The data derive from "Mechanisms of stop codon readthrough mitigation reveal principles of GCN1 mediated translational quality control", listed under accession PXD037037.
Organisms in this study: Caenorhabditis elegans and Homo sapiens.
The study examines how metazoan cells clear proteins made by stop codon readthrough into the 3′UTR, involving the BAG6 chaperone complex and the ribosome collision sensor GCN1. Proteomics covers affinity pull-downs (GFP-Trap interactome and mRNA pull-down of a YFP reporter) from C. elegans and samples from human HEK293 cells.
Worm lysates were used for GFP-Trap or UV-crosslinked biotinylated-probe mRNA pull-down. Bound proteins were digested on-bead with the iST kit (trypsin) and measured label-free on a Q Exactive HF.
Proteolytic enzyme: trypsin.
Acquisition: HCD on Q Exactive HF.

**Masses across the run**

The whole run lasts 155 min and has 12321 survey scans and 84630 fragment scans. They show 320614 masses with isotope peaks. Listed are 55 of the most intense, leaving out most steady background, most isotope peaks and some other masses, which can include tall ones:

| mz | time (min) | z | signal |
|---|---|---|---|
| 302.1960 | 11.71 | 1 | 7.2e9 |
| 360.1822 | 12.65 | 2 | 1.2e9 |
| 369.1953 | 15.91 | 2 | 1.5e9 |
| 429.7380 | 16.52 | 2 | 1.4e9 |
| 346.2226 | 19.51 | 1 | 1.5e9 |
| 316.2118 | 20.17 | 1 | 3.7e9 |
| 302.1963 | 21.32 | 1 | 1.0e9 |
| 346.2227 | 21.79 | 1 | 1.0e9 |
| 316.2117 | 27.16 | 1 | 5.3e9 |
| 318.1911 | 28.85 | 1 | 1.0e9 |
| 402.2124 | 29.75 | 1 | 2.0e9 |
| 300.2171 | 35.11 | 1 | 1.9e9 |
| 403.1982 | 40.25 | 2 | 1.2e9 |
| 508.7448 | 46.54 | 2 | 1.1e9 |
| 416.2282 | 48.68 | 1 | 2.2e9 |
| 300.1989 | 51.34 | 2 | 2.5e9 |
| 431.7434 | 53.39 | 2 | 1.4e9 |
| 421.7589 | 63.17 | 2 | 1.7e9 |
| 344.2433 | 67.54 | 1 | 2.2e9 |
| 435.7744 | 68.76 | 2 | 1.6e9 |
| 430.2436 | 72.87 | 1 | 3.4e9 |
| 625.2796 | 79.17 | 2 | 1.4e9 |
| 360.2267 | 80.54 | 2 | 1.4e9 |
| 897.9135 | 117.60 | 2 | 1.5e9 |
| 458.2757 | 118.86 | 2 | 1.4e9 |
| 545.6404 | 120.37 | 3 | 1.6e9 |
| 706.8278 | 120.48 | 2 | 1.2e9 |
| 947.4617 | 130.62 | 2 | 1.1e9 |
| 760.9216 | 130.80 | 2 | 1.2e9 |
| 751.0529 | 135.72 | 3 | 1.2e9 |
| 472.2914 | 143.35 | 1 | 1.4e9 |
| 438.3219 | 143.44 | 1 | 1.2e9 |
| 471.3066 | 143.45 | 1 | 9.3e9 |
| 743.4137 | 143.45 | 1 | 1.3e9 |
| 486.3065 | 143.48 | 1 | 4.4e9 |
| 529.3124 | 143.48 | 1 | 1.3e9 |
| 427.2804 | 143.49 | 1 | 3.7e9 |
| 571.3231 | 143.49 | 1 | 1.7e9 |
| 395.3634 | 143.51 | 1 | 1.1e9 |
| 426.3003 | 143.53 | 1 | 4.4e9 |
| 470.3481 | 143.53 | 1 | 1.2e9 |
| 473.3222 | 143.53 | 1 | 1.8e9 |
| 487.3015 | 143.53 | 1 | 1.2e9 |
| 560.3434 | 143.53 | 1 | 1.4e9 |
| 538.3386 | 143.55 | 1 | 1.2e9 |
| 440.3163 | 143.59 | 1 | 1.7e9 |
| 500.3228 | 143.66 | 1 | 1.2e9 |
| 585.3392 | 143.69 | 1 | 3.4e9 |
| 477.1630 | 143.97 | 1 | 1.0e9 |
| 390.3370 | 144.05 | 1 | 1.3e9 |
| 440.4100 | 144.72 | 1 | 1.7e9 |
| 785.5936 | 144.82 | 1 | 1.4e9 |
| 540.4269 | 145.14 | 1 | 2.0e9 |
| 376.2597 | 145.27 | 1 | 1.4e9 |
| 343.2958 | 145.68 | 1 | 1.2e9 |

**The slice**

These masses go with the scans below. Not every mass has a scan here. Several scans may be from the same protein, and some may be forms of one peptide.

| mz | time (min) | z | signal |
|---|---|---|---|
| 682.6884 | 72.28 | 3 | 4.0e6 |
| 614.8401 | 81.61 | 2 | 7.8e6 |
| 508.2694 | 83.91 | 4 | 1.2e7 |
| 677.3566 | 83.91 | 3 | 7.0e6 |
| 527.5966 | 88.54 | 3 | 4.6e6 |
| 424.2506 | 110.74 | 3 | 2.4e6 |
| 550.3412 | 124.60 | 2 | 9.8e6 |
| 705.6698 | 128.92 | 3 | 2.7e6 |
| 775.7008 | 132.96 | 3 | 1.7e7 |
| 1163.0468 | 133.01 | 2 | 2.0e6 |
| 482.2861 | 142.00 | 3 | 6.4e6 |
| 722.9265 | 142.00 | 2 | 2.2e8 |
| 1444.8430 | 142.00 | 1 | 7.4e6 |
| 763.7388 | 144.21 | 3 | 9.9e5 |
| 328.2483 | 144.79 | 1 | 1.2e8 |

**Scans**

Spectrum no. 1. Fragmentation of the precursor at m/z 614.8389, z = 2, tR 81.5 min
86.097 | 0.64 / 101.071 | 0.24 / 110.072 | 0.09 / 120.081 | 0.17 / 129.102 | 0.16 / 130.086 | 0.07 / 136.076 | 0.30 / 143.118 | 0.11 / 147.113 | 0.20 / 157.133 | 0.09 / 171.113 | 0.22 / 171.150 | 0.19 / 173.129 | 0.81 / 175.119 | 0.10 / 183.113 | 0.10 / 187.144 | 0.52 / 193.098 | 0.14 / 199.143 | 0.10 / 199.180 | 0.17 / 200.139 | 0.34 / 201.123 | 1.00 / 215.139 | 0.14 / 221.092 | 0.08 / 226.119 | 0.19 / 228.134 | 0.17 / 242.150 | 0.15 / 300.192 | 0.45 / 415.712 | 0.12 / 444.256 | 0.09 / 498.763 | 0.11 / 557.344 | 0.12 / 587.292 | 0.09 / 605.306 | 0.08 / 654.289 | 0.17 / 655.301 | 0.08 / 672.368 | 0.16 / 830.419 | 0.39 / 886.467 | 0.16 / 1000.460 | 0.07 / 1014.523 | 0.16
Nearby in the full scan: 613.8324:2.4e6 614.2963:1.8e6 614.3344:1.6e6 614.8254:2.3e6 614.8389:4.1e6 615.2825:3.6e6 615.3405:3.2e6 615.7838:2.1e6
Potential peptides: {"TVVVPQW[Oxidation]QQK": "more likely than not"}
Fragment ions:
m/z 201.123: b(2)+
m/z 173.129: a(2)+
m/z 300.192: b(3)+
m/z 830.419: y(6)+
m/z 101.071: immonium Q
m/z 147.113: y(1)+
m/z 129.102: y(1)-H2O+
m/z 415.712: y(6)++
m/z 183.113: b(2)-H2O+
m/z 587.292: y(4)-H2O+
m/z 605.306: y(4)+
m/z 130.086: y(1)-NH3+

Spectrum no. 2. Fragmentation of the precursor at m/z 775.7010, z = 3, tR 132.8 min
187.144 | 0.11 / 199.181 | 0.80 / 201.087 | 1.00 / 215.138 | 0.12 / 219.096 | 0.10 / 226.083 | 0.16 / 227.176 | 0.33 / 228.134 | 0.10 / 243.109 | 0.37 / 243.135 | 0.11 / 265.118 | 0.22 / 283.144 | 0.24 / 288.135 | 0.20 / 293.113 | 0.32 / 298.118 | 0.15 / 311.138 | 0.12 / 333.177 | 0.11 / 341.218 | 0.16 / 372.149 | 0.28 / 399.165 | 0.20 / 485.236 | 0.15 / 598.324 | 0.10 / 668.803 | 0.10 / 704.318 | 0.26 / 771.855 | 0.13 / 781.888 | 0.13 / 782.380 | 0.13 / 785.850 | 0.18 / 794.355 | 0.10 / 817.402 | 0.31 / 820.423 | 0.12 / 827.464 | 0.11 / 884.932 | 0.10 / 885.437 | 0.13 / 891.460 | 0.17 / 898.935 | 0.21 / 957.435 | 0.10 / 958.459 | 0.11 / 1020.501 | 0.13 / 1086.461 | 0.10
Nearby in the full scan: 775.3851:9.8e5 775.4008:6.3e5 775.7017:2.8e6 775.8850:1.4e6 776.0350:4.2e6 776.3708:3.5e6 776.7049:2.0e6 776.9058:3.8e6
Potential peptides: {"LLNQELEFETHHAAYFYEA": "highly likely"}
Fragment ions:
m/z 201.087: y(2)-H2O+
m/z 199.181: a(2)+
m/z 227.176: b(2)+
m/z 817.402: b(14)++
m/z 372.149: int. NQE
m/z 898.935: b(15)++
m/z 341.218: b(3)+
m/z 485.236: int. LNQE
m/z 781.888: b(13)++
m/z 598.324: b(5)+
m/z 219.096: y(2)+

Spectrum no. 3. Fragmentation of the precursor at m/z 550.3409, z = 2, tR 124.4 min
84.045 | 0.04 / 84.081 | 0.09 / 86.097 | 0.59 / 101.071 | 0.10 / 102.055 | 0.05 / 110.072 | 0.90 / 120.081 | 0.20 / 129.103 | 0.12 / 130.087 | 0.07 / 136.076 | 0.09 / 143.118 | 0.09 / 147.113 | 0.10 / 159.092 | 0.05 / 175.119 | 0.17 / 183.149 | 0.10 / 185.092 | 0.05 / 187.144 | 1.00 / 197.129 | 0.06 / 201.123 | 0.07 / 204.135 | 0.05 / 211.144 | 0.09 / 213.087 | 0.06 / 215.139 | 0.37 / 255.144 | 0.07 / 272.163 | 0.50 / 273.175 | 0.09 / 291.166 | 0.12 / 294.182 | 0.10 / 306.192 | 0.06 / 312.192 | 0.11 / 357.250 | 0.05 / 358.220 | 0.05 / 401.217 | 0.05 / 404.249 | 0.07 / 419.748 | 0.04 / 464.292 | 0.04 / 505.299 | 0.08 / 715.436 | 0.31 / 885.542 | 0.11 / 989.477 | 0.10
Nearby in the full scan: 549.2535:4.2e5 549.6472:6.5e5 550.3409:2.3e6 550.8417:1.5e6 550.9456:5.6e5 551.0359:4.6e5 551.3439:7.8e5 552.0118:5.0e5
Potential peptides: {"TLGLPLTISGK": "almost certain"}
Fragment ions:
m/z 187.144: a(2)+
m/z 86.097: immonium L/I
m/z 272.163: b(3)+
m/z 215.139: b(2)+
m/z 715.436: y(7)+
m/z 291.166: y(3)+
m/z 129.103: y(1)-H2O+
m/z 885.542: y(9)+
m/z 312.192: int. PLT
m/z 183.149: int. LP-CO
m/z 147.113: y(1)+
m/z 294.182: int. PLT-H2O
m/z 84.081: immonium K-NH3
m/z 211.144: int. LP
m/z 505.299: y(5)+
m/z 201.123: int. IS
m/z 130.087: y(1)-NH3+
m/z 404.249: y(4)+
m/z 197.129: b(2)-H2O+
m/z 358.220: y(7)++
m/z 204.135: y(2)+
m/z 464.292: b(5)-H2O+

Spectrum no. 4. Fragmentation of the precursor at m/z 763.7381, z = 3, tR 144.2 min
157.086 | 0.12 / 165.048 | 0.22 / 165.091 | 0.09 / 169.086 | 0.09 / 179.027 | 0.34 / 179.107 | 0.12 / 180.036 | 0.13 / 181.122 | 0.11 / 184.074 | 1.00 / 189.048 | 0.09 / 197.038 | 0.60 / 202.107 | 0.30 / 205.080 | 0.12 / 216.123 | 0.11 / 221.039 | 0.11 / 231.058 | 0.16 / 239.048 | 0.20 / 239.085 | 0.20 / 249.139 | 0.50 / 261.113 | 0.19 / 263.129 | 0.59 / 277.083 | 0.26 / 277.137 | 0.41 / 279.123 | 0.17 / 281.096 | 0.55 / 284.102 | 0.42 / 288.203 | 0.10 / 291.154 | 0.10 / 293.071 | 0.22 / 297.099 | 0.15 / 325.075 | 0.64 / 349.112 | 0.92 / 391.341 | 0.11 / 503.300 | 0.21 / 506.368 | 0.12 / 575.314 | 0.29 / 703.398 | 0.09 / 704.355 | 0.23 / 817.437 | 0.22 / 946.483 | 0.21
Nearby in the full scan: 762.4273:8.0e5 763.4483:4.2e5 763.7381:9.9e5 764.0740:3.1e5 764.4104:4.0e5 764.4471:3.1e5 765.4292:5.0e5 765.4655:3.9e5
Potential peptides: {"IPTVISAEGQFSLELEGTELR": "highly likely"}
Fragment ions:
m/z 575.314: y(5)+
m/z 704.355: y(6)+
m/z 817.437: y(7)+
m/z 946.483: y(8)+
m/z 288.203: y(2)+

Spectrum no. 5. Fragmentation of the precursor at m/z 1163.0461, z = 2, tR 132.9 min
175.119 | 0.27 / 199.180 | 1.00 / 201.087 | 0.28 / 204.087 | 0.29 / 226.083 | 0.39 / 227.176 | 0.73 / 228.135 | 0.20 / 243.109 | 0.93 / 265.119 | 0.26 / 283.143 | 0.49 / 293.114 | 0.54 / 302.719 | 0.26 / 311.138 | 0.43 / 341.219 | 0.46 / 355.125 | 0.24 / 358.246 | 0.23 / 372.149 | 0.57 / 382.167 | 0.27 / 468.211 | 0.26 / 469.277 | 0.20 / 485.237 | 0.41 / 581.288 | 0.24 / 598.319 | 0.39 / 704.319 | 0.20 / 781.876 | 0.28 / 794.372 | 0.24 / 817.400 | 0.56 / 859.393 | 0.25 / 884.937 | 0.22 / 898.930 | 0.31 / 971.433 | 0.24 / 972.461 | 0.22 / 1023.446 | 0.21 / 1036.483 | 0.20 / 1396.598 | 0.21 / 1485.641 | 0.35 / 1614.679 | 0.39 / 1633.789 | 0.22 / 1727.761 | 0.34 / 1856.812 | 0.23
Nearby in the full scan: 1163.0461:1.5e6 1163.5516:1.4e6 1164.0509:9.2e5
Same neutral mass as scan 2, in a different charge state and at about the same time. The peaks in common include that scan's b(2)+, b(3)+, b(5)+, b(13)++, b(14)++ and b(15)++.
Potential peptides: {"LLNQELEFETHHAAYFYEA": "almost certain"}
Fragment ions:
m/z 199.180: a(2)+
m/z 243.109: int. NQ
m/z 227.176: b(2)+
m/z 372.149: int. NQE
m/z 817.400: b(14)++
m/z 293.114: int. YE
m/z 283.143: int. YF-CO
m/z 341.219: b(3)+
m/z 311.138: int. YF
m/z 485.237: int. LNQE
m/z 598.319: b(5)+
m/z 1614.679: y(13)+
m/z 1485.641: y(12)+
m/z 1727.761: y(14)+
m/z 898.930: b(15)++
m/z 201.087: y(2)-H2O+
m/z 781.876: b(13)++
m/z 382.167: y(3)+
m/z 265.119: int. YE-CO
m/z 971.433: y(8)+
m/z 581.288: b(5)-NH3+
m/z 1856.812: y(15)+
m/z 972.461: b(16)++
m/z 1633.789: b(14)+
m/z 469.277: b(4)+
m/z 228.135: int. LN

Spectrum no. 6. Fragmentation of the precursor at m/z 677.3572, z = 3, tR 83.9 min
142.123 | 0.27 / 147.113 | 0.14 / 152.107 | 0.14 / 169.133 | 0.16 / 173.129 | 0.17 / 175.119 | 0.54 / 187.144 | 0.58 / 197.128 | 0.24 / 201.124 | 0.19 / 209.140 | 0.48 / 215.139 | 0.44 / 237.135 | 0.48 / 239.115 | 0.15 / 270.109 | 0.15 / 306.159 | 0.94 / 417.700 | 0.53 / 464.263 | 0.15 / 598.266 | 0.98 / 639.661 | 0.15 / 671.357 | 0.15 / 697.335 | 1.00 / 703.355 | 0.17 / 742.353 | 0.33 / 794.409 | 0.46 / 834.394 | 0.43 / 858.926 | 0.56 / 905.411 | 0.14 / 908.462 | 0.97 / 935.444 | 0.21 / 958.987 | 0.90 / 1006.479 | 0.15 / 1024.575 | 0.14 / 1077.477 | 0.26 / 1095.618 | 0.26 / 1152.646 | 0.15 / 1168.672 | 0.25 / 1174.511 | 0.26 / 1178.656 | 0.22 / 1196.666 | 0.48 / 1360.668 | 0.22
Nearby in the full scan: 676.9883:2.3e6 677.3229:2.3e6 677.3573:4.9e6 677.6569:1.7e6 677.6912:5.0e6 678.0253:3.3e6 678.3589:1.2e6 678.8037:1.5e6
Potential peptides: {"LTVEARPSVAATHVYEMR": "almost certain"}
Fragment ions:
m/z 697.335: y(5)+
m/z 598.266: y(4)+
m/z 908.462: y(16)++
m/z 306.159: y(2)+
m/z 958.987: y(17)++
m/z 187.144: a(2)+
m/z 858.926: y(15)++
m/z 175.119: y(1)+
m/z 417.700: y(6)++
m/z 1196.666: b(12)+
m/z 794.409: y(14)++
m/z 215.139: b(2)+
m/z 834.394: y(6)+
m/z 1095.618: b(11)+
m/z 1168.672: a(12)+
m/z 197.128: b(2)-H2O+
m/z 1360.668: y(12)+
m/z 1178.656: b(12)-H2O+
m/z 935.444: y(7)+
m/z 201.124: int. TV
m/z 173.129: int. TV-CO
m/z 671.357: prec-H2O+++
m/z 639.661: y(17)+++
m/z 1006.479: y(8)+
m/z 239.115: int. TH
m/z 1024.575: b(10)+
Looks chimeric with: HVINYDLPGDSDEYVHR (3+, m/z 676.99): b(2)+ 237.135, b(4)+ 464.263, y(5)+ 703.355, b(6)+ 742.353, y(7)+ 905.411, y(10)+ 1174.511

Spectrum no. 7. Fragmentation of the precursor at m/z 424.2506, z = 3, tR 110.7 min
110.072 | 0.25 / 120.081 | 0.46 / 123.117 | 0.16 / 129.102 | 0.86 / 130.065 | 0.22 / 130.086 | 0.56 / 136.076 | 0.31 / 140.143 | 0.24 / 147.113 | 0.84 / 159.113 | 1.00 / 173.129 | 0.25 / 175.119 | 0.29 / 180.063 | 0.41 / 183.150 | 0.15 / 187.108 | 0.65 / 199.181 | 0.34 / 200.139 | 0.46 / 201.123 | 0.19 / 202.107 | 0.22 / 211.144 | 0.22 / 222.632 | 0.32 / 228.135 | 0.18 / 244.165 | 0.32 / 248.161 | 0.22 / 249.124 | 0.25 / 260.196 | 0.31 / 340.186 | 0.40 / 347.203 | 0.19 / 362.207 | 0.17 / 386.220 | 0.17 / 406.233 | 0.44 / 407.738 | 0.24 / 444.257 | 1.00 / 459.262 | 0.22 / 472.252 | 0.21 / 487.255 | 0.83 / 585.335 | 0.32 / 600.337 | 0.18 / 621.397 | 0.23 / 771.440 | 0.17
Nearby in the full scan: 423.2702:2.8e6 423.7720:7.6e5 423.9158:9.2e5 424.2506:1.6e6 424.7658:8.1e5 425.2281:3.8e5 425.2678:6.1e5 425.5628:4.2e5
Potential peptides: {"SVISLK[Carboxymethyl]LEAPR": "more likely than not"}
Fragment ions:
m/z 159.113: a(2)+
m/z 187.108: b(2)+
m/z 585.335: y(5)+
m/z 175.119: y(1)+
m/z 472.252: y(4)+
m/z 771.440: y(6)+
m/z 386.220: y(6)++

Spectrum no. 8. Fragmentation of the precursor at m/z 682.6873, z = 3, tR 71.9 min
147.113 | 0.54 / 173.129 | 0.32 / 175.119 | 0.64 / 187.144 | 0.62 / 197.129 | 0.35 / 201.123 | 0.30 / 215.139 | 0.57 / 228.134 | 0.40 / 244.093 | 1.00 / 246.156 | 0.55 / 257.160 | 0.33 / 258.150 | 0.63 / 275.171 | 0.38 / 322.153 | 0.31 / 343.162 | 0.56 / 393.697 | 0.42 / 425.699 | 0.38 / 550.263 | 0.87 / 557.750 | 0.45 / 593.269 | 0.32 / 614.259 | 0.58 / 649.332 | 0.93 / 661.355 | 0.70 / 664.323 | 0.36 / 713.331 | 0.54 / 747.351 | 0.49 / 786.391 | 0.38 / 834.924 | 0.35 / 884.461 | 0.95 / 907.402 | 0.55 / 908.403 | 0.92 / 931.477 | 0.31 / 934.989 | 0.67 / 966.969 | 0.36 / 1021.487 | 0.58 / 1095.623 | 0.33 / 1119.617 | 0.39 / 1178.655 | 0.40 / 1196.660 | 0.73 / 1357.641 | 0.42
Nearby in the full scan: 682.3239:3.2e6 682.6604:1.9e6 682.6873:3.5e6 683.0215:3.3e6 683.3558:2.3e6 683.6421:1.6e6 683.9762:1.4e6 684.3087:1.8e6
Relative to scan 6, the neutral mass is about 15.99 Da heavier. The peaks in common include that scan's b(2)+, b(11)+, b(12)+ and y(1)+. Shifted by that mass, divided by the ion's charge: scan 6's y(2)+ to 322.153, y(4)+ to 614.259, y(5)+ to 713.331, y(6)++ to 425.699, y(17)++ to 966.969.
Potential peptides: {"LTVEARPSVAATHVYEM[Oxidation]R": "highly likely"}
Fragment ions:
m/z 649.332: y(5)-CH4SO+
m/z 550.263: y(4)-CH4SO+
m/z 1196.660: b(12)+
m/z 661.355: prec-CH4SO+++
m/z 934.989: y(17)-CH4SO++
m/z 175.119: y(1)+
m/z 187.144: a(2)+
m/z 614.259: y(4)+
m/z 215.139: b(2)+
m/z 713.331: y(5)+
m/z 393.697: y(6)-CH4SO++
m/z 1178.655: b(12)-H2O+
m/z 786.391: y(6)-CH4SO+
m/z 425.699: y(6)++
m/z 966.969: y(17)++
m/z 197.129: b(2)-H2O+
m/z 1095.623: b(11)+
m/z 322.153: y(2)+

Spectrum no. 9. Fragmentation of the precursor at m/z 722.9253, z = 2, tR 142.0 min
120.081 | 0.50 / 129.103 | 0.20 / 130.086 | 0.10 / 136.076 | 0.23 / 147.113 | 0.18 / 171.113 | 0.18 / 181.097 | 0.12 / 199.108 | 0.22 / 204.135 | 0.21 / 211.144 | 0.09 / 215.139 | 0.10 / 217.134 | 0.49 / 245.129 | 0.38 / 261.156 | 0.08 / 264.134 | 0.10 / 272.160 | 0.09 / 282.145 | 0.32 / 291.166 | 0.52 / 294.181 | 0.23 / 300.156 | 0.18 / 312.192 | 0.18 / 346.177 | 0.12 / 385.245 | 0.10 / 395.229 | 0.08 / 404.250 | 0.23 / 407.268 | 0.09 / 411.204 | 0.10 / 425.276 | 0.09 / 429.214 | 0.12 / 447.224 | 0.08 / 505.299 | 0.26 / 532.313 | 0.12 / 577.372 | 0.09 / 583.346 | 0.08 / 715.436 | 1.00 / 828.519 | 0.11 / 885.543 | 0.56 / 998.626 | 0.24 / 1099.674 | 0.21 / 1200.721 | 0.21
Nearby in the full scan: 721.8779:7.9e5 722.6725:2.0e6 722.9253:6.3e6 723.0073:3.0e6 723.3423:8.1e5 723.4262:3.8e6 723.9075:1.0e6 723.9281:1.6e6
Compared with scan 3, the neutral mass is about 345.17 Da heavier. Shared peaks include that scan's y(1)+, y(2)+, y(3)+, y(4)+, y(5)+, y(7)+ and y(9)+.
Potential peptides: {"FPTTLGLPLTISGK": "almost certain"}
Fragment ions:
m/z 715.436: y(7)+
m/z 885.543: y(9)+
m/z 291.166: y(3)+
m/z 120.081: immonium F
m/z 217.134: a(2)+
m/z 245.129: b(2)+
m/z 282.145: int. PTT-H2O
m/z 505.299: y(5)+
m/z 998.626: y(10)+
m/z 294.181: int. PLT-H2O
m/z 404.250: y(4)+
m/z 199.108: int. PT
m/z 204.135: y(2)+
m/z 1099.674: y(11)+
m/z 1200.721: y(12)+
m/z 129.103: y(1)-H2O+
m/z 147.113: y(1)+
m/z 312.192: int. PLT
m/z 300.156: int. PTT
m/z 171.113: int. LG
m/z 346.177: b(3)+
m/z 429.214: b(4)-H2O+
m/z 181.097: int. PT-H2O
m/z 828.519: y(8)+
m/z 385.245: int. TLGL
m/z 130.086: y(1)-NH3+
m/z 215.139: int. TL
m/z 211.144: int. LP
m/z 425.276: int. LPLT
m/z 272.160: int. TLG
m/z 447.224: b(4)+
m/z 583.346: int. PTTLGL

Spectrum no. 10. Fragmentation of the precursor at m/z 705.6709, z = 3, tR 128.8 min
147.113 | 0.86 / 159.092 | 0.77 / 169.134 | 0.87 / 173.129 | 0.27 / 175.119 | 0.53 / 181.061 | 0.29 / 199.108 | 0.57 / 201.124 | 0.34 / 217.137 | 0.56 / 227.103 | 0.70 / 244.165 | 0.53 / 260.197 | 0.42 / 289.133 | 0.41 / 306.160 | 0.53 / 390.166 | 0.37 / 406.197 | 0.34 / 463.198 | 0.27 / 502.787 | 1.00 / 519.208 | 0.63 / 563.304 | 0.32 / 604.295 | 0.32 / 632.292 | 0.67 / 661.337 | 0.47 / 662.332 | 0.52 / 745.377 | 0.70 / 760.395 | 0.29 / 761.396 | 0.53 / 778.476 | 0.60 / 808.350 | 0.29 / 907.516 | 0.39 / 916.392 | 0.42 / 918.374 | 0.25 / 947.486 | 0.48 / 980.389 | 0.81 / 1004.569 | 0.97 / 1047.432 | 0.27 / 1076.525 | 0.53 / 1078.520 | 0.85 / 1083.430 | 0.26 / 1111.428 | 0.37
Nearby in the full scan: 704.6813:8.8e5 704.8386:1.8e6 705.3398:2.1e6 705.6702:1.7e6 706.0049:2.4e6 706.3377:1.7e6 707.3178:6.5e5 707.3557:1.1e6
Potential peptides: {"NM[Oxidation]DRQFN[Deamidated]GMPEYELLIK": "highly likely"}
Fragment ions:
m/z 502.787: y(8)++
m/z 1004.569: y(8)+
m/z 147.113: y(1)+
m/z 980.389: b(8)+
m/z 745.377: int. PEYELL
m/z 632.292: int. PEYEL
m/z 519.208: int. PEYE
m/z 778.476: y(6)+
m/z 260.197: y(2)+
m/z 916.392: b(8)-CH4SO+
m/z 907.516: y(7)+
m/z 1111.428: b(9)+
m/z 390.166: int. PEY
m/z 406.197: int. YEL
m/z 808.350: b(6)+
m/z 1047.432: b(9)-CH4SO+
m/z 1083.430: a(9)+

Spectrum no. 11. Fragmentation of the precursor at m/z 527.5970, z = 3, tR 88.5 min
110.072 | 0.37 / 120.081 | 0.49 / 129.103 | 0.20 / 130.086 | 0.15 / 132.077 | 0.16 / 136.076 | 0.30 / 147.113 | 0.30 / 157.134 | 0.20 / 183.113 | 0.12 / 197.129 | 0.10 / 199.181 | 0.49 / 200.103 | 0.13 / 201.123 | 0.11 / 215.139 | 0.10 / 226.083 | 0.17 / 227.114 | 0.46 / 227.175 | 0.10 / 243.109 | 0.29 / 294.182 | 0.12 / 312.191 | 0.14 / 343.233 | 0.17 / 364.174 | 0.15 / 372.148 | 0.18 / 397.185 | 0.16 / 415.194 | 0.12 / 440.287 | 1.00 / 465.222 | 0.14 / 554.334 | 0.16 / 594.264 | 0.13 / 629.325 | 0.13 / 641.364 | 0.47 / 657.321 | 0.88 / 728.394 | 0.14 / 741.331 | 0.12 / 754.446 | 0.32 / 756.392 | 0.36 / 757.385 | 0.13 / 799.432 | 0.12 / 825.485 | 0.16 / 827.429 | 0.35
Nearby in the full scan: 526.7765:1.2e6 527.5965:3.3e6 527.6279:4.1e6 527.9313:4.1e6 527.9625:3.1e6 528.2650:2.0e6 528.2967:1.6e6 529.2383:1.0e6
Potential peptides: {"LLNQELEFETHHA": "highly likely"}
Fragment ions:
m/z 199.181: a(2)+
m/z 120.081: immonium F
m/z 227.114: y(2)+
m/z 110.072: immonium H
m/z 364.174: y(3)+
m/z 465.222: y(4)+
m/z 594.264: y(5)+
m/z 741.331: y(6)+
m/z 227.175: b(2)+

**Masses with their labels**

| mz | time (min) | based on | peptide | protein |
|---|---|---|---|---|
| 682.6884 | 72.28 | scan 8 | LTVEARPSVAATHVYEM[Oxidation]R | vit-2 (or a close relative) |
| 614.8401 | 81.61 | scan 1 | TVVVPQW[Oxidation]QQK (uncertain) | vit-2 (or a close relative), if the peptide is right |
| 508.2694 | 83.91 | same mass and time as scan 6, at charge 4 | LTVEARPSVAATHVYEMR | vit-2 (or a close relative) |
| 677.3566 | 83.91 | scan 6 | LTVEARPSVAATHVYEMR | vit-2 (or a close relative) |
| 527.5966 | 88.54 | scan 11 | LLNQELEFETHHA | vit-2 |
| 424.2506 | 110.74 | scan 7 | SVISLK[Carboxymethyl]LEAPR (uncertain) | vit-2, if the peptide is right |
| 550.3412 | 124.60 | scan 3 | TLGLPLTISGK | vit-2 |
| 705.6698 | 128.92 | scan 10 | NM[Oxidation]DRQFN[Deamidated]GMPEYELLIK | vit-2 |
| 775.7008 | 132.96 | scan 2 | LLNQELEFETHHAAYFYEA | vit-2 |
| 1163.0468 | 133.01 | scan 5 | LLNQELEFETHHAAYFYEA | vit-2 |
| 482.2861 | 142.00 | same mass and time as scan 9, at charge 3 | FPTTLGLPLTISGK | vit-2 |
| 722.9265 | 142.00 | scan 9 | FPTTLGLPLTISGK | vit-2 |
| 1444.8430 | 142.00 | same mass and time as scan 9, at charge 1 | FPTTLGLPLTISGK | vit-2 |
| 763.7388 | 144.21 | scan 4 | IPTVISAEGQFSLELEGTELR | vit-2 |
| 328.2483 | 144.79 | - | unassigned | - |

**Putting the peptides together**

- Scans 2, 3, 4, 5, 6, 8, 9, 10 and 11: 7 peptides of Vitellogenin-2 (vit-2, P05690). These scans cover residues 812-830, 834-886 and 1187-1203 of its 1613 residues. 1 of the peptides could also come from a close relative. Scans 1 and 7 may belong here too.